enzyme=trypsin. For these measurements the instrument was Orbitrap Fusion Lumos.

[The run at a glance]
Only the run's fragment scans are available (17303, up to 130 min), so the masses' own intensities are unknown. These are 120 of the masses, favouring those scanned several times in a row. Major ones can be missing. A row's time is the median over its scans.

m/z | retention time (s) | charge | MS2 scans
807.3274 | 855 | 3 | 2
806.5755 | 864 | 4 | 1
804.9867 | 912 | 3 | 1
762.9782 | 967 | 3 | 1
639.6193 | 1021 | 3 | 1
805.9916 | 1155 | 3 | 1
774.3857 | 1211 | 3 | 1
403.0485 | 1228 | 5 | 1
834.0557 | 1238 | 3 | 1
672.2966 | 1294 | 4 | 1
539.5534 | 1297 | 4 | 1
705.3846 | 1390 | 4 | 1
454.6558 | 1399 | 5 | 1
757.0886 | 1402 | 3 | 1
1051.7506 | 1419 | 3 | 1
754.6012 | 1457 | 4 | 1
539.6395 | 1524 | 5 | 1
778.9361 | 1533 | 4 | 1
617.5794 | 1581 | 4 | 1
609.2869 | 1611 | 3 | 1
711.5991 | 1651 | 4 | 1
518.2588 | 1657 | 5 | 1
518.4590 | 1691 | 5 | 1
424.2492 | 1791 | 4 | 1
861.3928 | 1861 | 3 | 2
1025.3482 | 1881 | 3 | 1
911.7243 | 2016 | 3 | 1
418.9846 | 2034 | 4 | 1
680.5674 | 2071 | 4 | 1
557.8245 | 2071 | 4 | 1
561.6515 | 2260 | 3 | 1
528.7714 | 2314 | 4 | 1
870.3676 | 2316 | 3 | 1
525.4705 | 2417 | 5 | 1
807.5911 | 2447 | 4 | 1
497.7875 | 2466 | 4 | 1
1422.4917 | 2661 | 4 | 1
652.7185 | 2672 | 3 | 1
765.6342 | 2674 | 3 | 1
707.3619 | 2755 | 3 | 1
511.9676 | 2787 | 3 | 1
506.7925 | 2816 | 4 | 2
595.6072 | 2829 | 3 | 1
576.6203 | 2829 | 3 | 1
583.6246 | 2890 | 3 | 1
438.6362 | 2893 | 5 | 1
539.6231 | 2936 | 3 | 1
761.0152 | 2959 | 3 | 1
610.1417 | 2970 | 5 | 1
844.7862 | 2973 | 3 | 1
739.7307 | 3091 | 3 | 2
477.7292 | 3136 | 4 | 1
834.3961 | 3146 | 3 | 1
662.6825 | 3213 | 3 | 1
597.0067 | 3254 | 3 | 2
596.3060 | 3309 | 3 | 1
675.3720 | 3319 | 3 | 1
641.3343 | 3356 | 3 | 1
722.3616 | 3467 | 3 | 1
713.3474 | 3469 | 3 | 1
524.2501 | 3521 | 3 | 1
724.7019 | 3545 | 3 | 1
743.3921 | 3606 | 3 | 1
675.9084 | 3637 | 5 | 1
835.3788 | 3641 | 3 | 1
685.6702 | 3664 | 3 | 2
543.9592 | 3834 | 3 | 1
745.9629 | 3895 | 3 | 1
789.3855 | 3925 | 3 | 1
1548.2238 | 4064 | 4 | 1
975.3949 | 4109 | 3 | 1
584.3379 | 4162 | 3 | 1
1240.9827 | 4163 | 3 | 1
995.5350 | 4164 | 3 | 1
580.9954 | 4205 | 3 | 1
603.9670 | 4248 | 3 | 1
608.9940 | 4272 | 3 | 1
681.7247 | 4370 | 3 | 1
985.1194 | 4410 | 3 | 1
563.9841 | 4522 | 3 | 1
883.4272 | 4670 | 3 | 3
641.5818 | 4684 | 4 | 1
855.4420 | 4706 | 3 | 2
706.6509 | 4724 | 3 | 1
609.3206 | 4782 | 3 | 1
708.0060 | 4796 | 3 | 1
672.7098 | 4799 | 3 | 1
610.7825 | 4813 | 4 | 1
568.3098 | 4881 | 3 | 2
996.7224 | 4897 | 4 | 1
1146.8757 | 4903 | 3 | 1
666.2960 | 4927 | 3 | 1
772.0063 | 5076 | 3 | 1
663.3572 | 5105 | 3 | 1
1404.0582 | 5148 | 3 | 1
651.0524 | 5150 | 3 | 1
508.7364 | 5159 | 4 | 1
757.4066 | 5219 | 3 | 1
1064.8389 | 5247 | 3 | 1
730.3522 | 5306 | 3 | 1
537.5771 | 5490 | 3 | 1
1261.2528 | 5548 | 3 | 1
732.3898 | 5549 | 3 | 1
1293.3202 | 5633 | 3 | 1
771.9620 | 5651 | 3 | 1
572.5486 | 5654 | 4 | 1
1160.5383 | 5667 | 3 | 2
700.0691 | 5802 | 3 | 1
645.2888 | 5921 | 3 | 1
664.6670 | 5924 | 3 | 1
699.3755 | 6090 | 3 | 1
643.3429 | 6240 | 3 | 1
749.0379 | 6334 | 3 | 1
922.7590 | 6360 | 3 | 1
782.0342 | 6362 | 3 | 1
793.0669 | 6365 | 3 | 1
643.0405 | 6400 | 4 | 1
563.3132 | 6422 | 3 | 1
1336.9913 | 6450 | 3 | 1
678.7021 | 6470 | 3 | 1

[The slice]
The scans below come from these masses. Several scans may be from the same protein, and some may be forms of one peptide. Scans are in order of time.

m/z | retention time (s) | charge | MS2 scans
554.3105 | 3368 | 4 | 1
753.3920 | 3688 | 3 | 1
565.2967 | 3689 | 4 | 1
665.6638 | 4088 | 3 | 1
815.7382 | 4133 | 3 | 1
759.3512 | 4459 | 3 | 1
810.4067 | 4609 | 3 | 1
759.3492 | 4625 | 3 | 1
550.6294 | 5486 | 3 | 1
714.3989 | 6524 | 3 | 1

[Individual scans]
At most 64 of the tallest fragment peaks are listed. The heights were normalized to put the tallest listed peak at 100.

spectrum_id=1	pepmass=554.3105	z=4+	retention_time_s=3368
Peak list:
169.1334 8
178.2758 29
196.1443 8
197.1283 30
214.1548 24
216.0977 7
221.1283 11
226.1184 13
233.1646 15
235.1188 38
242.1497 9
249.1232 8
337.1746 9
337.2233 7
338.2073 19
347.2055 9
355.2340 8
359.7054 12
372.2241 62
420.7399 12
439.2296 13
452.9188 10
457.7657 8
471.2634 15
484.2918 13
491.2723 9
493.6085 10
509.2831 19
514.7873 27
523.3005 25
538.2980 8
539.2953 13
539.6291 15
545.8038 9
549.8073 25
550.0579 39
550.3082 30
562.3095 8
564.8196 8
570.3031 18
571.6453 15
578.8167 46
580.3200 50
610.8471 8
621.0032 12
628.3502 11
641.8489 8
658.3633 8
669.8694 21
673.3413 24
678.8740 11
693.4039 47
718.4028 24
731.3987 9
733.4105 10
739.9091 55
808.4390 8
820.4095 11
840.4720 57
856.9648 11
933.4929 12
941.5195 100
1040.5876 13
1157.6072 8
Sequences that fit:
#1 QLLFPHPVNQVTFLAHPQK, 0.99
Fragment annotation: 941.5195 y8, 372.2241 y3, 840.4720 y7, 739.9091 y13++, 580.3200 y5, 693.4039 y6, 578.8167 b10-H2O++, 550.0579 precursor-NH3++++, 235.1188 PH internal, 197.1283 PV internal, 550.3082 precursor-NH3++++ 13C, 514.7873 b9-H2O++, 549.8073 precursor-H2O++++, 214.1548 a2, 673.3413 PHPVNQ internal, 718.4028 b6-H2O, 509.2831 y4, 338.2073 b3-NH3, 571.6453 y15+++, 539.6291 y14+++ 13C, 471.2634 y8++, 484.2918 b4-H2O, 1040.5876 y9, 226.1184 PQ internal, 439.2296 PVNQ internal, 539.2953 y14+++, 359.7054 b6-H2O++, 420.7399 y7++, 678.8740 b12-H2O++, 221.1283 TF-CO internal, 856.9648 y15++, 628.3502 b11-H2O++, 493.6085 y13+++, 731.3987 y13-NH3++, 347.2055 y6++, 242.1497 b2, 491.2723 y4-H2O, 457.7657 b8-H2O++, 808.4390 y14++, 538.2980 PVNQV internal, 658.3633 y17+++, 249.1232 TF internal, 641.8489 y11++, 1157.6072 b10-NH3, 355.2340 b3, 169.1334 PV-CO internal, 337.2233 b3-H2O

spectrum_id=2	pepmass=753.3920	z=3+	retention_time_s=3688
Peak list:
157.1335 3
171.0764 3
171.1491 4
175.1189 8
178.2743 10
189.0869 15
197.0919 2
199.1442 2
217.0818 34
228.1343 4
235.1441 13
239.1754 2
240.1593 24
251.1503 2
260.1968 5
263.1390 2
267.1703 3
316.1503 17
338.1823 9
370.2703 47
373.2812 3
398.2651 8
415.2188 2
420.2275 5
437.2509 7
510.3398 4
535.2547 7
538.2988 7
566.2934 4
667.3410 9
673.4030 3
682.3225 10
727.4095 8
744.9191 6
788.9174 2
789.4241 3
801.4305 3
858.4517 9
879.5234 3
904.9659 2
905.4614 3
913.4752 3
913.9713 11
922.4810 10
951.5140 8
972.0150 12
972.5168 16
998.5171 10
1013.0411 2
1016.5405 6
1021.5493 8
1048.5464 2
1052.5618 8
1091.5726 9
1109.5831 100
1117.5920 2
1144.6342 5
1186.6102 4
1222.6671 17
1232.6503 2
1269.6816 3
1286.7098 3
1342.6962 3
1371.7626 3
Sequences that fit:
#1 SEVVQNTENLKDEVYHILK, 0.99
Fragment annotation: 217.0818 b2, 316.1503 b3, 972.5168 y16++ 13C, 189.0869 a2, 972.0150 y16++, 913.9713 y15-NH3++, 922.4810 y15++, 858.4517 y14++, 1021.5493 y17++, 1016.5405 y8, 260.1968 y2, 1144.6342 y9, 510.3398 y4, 913.4752 y15-H2O++, 673.4030 y5, 373.2812 y3, 801.4305 y13++, 1371.7626 y11, 1013.0411 y17-NH3++, 415.2188 b4

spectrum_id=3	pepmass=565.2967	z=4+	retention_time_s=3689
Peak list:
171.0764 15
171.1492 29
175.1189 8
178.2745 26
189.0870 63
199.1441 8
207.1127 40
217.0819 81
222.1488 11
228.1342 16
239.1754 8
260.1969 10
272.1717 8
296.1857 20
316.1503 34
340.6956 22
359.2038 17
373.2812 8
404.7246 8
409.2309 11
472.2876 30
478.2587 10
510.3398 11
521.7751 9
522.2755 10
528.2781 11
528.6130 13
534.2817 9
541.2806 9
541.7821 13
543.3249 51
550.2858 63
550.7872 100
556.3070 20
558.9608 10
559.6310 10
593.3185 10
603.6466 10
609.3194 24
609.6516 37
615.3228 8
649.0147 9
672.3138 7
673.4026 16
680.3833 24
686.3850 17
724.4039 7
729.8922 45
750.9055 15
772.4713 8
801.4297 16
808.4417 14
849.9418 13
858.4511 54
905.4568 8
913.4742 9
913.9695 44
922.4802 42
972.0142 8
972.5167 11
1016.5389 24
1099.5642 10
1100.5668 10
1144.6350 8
The same neutral mass as scan 2, at another charge and at about the same time. Shared peaks include that scan's y4, y5, y8, y9, y13++, y14++, y15++ and y16++.
Sequences that fit:
#1 SEVVQNTENLKDEVYHILK, 0.99
Fragment annotation: 217.0819 b2, 189.0870 a2, 858.4511 y14++, 913.9695 y15-NH3++, 922.4802 y15++, 316.1503 b3, 1016.5389 y8, 686.3850 y11++, 801.4297 y13++, 673.4026 y5, 750.9055 y12++, 849.9418 y14-NH3++, 972.5167 y16++ 13C, 510.3398 y4, 260.1969 y2, 913.4742 y15-H2O++, 972.0142 y16++, 772.4713 y6, 373.2812 y3, 1144.6350 y9, 615.3228 y15+++

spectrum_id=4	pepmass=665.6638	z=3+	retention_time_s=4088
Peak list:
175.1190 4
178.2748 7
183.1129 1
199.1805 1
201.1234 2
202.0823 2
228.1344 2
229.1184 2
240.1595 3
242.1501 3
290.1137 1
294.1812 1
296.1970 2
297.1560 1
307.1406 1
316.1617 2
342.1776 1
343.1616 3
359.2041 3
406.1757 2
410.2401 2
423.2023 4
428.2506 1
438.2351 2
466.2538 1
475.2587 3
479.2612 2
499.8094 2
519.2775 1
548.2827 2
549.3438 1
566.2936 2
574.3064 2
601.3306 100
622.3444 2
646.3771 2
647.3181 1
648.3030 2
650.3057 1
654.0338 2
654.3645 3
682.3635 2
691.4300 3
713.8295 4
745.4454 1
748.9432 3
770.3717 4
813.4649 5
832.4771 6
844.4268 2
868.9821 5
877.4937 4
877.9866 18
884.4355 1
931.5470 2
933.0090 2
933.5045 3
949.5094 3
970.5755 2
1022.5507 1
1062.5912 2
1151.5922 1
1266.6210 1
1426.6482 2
Sequences that fit:
#1 LNN[+0.9840]LIC[+57.0215]DESDVKDLAFK, 0.70
#2 LN[+0.9840]NLIC[+57.0215]DESDVKDLAFK, 0.20
Fragment annotation (best match): 770.3717 y13++, 713.8295 y12++, 343.1616 b3, 228.1344 b2, 1426.6482 y12, 438.2351 b4-H2O, 183.1129 y3++, 884.4355 y15++, 1266.6210 y11, 1022.5507 y9, 294.1812 y2, 1151.5922 y10

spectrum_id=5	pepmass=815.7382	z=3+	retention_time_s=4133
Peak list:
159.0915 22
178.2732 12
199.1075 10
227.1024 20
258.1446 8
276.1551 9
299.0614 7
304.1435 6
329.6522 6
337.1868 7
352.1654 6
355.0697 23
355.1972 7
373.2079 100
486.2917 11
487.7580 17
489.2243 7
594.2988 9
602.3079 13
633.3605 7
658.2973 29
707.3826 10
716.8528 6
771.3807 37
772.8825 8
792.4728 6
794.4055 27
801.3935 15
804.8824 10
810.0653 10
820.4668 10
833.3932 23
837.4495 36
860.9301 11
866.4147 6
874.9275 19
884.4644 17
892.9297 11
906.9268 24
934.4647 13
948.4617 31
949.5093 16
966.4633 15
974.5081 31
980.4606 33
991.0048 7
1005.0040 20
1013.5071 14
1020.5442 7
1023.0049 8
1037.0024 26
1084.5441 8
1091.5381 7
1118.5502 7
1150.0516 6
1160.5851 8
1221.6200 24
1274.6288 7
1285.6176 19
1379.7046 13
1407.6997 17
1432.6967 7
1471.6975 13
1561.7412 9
Sequences that fit:
#1 RM[+15.9949]PQELIEASNWHGFFLPEK, 0.99
Fragment annotation: 373.2079 y3, 771.3807 b6, 837.4495 y7, 980.4606 b16++, 974.5081 y8, 658.2973 b5, 794.4055 precursor-CH4SO+++, 1037.0024 b17++, 906.9268 b15++, 1221.6200 b11-CH4SO, 833.3932 b14++, 159.0915 immonium W, 227.1024 PE internal, 1285.6176 b11, 884.4644 b7, 1407.6997 b12-CH4SO, 487.7580 y8++, 949.5093 b8-CH4SO, 1013.5071 b8, 1471.6975 b12, 486.2917 y4, 820.4668 b7-CH4SO, 810.0653 precursor-NH3+++, 199.1075 PE-CO internal, 804.8824 b13++, 707.3826 b6-CH4SO, 594.2988 b5-CH4SO, 276.1551 y2, 1561.7412 y13, 258.1446 y2-H2O, 1160.5851 y9, 1084.5441 b9, 1023.0049 y17++, 1020.5442 b9-CH4SO, 633.3605 y5, 1432.6967 y12, 489.2243 HGFF internal, 355.1972 y3-H2O, 1274.6288 y10, 304.1435 b2, 329.6522 b5++, 716.8528 y12++, 352.1654 GFF internal, 1150.0516 b19++

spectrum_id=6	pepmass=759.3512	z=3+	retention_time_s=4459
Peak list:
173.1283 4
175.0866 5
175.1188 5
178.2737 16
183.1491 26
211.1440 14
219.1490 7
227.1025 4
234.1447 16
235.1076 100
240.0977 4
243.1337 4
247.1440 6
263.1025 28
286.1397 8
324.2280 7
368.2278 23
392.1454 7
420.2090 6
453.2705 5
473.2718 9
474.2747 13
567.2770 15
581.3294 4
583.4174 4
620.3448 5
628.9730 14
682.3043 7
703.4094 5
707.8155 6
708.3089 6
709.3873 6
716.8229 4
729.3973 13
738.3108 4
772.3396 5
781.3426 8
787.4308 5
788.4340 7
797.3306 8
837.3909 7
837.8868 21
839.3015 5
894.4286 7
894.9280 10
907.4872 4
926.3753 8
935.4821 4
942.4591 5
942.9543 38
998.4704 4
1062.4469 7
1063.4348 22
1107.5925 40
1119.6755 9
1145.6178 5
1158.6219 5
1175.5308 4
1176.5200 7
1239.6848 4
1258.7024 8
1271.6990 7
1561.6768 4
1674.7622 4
Sequences that fit:
#1 DFEPILEQQIHQ[+0.9840]DDFGESK, 0.98
Fragment annotation: 235.1076 a2, 942.9543 y16++, 263.1025 b2, 183.1491 PI-CO internal, 1063.4348 y9, 837.8868 y14++, 234.1447 y2, 567.2770 y5, 628.9730 y16+++, 211.1440 PI internal, 894.9280 y15++ 13C, 926.3753 y8, 781.3426 y13++, 797.3306 y7, 392.1454 b3, 894.4286 y15++, 1176.5200 y10, 324.2280 PIL internal, 682.3043 y6, 709.3873 PILEQQ internal, 708.3089 y12-NH3++, 420.2090 y4, 707.8155 y12-H2O++, 453.2705 EPIL internal, 772.3396 y13-H2O++, 1561.6768 y13, 998.4704 y17-H2O++, 1674.7622 y14, 716.8229 y12++, 581.3294 PILEQ internal, 243.1337 LE internal, 227.1025 EP internal

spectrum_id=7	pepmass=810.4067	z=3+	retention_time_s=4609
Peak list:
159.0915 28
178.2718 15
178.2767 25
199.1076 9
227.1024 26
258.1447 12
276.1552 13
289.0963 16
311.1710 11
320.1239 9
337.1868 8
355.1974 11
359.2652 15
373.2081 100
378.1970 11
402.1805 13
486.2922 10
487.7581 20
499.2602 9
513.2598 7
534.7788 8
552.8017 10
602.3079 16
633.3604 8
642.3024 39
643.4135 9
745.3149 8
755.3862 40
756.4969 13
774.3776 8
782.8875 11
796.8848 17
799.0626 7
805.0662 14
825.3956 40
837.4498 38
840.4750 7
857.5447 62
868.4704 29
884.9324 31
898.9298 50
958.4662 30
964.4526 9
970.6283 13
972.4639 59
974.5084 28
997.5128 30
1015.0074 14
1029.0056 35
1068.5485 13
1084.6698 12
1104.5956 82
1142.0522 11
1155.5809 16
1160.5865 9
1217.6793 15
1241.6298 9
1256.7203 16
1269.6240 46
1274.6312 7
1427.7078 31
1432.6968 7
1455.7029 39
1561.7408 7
Relative to scan 5, the neutral mass is about 15.99 Da lighter. The peaks in common include scan 5's y5, y7, y8, y8++, y9, y10, y12 and y13. Shifted by that mass: that scan's b5 to 642.3024, b6 to 755.3862, b7 to 868.4704, b8 to 997.5128, b9 to 1068.5485.
Sequences that fit:
#1 RMPQELIEASNWHGFFLPEK, 0.99
Fragment annotation: 373.2081 y3, 972.4639 b16++, 898.9298 b15++, 1269.6240 b11, 825.3956 b14++, 755.3862 b6, 642.3024 b5, 1455.7029 b12, 837.4498 y7, 1029.0056 b17++, 1427.7078 a12, 997.5128 b8, 868.4704 b7, 159.0915 immonium W, 974.5084 y8, 227.1024 PE internal, 487.7581 y8++, 796.8848 b13++, 1155.5809 b10, 276.1552 y2, 1068.5485 b9, 258.1447 y2-H2O, 355.1974 y3-H2O, 378.1970 b6++, 1142.0522 b19++, 486.2922 y4, 499.2602 b8++, 1160.5865 y9, 199.1076 PE-CO internal, 1241.6298 a11, 534.7788 b9++, 633.3604 y5, 1432.6968 y12, 513.2598 b4, 1561.7408 y13, 1274.6312 y10, 840.4750 a7

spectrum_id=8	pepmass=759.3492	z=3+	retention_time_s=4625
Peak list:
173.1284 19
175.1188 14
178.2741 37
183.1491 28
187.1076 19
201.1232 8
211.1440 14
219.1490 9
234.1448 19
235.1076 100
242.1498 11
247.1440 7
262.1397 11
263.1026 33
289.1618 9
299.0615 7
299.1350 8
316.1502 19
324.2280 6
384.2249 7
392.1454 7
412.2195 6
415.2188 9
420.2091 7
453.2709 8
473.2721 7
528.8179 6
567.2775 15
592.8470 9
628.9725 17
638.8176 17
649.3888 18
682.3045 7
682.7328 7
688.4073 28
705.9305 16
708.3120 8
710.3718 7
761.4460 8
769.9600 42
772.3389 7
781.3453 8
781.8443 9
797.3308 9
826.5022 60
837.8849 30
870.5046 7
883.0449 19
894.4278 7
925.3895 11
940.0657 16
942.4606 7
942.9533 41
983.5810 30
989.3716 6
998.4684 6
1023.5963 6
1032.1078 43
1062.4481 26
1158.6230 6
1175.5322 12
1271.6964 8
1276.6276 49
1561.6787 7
The same precursor as scan 6, but 3 min later. A modification may sit on another residue here, which would move the fragments between the two sites. Shared peaks include that scan's y6, y7, y13, y13++, y14++, y15++, y16++ and y16+++.
Sequences that fit:
#1 DFEPILEQ[+0.9840]QIHQDDFGESK, 0.55
#2 DFEPILEQQ[+0.9840]IHQDDFGESK, 0.40
Fragment annotation (best match): 235.1076 a2, 942.9533 y16++, 263.1026 b2, 837.8849 y14++, 1062.4481 y9, 234.1448 y2, 628.9725 y16+++, 567.2775 y5, 1175.5322 y10, 925.3895 y8, 781.8443 y13++ 13C, 797.3308 y7, 781.3453 y13++, 708.3120 y12-NH3++, 453.2709 EPIL internal, 420.2091 y4, 710.3718 PILEQ[+0.9840]Q internal, 894.4278 y15++, 682.3045 y6, 1561.6787 y13, 772.3389 y13-H2O++, 392.1454 b3, 998.4684 y17-H2O++, 324.2280 PIL internal

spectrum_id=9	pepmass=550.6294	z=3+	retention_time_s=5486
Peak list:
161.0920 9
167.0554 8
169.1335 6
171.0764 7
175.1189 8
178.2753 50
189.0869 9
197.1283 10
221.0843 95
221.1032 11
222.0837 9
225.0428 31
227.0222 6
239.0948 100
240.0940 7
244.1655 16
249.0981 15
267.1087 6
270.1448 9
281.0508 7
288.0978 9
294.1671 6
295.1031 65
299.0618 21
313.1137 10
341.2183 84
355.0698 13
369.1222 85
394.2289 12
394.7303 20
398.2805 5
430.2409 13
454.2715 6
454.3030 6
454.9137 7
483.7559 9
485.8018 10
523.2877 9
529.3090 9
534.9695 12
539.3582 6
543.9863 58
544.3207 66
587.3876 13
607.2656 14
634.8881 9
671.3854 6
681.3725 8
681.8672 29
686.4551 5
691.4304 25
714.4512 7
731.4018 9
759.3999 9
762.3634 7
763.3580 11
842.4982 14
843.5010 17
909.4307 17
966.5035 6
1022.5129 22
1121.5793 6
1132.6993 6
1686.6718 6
Sequences that fit:
#1 TSVPVLDAELFIPPK plus an aluminium ion in place of three protons (+23.958 Da), site not determined, 0.90
Fragment annotation: 341.2183 y3, 681.8672 y12++, 843.5010 y7, 244.1655 y2, 161.0920 a2, 270.1448 b3-H2O, 731.4018 y13++, 189.0869 b2, 714.4512 y6, 171.0764 b2-H2O, 454.9137 y12+++, 454.3030 y4

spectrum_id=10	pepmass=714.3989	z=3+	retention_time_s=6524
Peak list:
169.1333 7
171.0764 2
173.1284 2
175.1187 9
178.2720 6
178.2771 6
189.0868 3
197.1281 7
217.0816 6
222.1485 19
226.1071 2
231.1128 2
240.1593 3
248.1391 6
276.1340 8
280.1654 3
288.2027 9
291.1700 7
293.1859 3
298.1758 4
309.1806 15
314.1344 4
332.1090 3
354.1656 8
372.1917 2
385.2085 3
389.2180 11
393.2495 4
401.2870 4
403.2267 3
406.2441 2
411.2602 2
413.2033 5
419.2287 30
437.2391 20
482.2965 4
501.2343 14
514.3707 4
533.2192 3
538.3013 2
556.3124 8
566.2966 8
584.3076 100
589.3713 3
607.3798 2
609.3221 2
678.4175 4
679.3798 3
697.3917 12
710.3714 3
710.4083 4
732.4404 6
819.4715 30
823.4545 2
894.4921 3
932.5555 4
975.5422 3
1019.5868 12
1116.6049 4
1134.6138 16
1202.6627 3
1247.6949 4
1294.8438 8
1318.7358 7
Sequences that fit:
#1 TDPVPVTIALDSLSW[+31.9898]LLLR, 0.90
Fragment annotation: 819.4715 y6, 1134.6138 y9, 1019.5868 y8, 175.1187 y1, 288.2027 y2, 1318.7358 y11, 217.0816 b2, 732.4404 y5, 413.2033 b4, 932.5555 y7, 393.2495 PVPV internal, 314.1344 b3, 1247.6949 y10, 514.3707 y4, 482.2965 PVTIA internal, 298.1758 PVT internal, 401.2870 y3, 1116.6049 y9-H2O, 710.3714 b7, 894.4921 b9, 280.1654 PVT-H2O internal, 385.2085 a4, 189.0868 a2, 607.3798 PVPVTI internal, 411.2602 PVTI internal, 823.4545 b8, 609.3221 b6

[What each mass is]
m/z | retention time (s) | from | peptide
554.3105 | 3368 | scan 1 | QLLFPHPVNQVTFLAHPQK
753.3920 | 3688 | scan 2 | SEVVQNTENLKDEVYHILK
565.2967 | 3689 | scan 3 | SEVVQNTENLKDEVYHILK
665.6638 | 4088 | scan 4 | LNN[+0.9840]LIC[+57.0215]DESDVKDLAFK (site uncertain)
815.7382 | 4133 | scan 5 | RM[+15.9949]PQELIEASNWHGFFLPEK
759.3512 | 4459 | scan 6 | DFEPILEQQIHQ[+0.9840]DDFGESK
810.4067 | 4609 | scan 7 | RMPQELIEASNWHGFFLPEK
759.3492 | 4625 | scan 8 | DFEPILEQ[+0.9840]QIHQDDFGESK (site uncertain)
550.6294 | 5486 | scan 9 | TSVPVLDAELFIPPK and an aluminium ion in place of three protons (+23.958 Da), position not fixed by the fragments
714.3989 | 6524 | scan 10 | TDPVPVTIALDSLSW[+31.9898]LLLR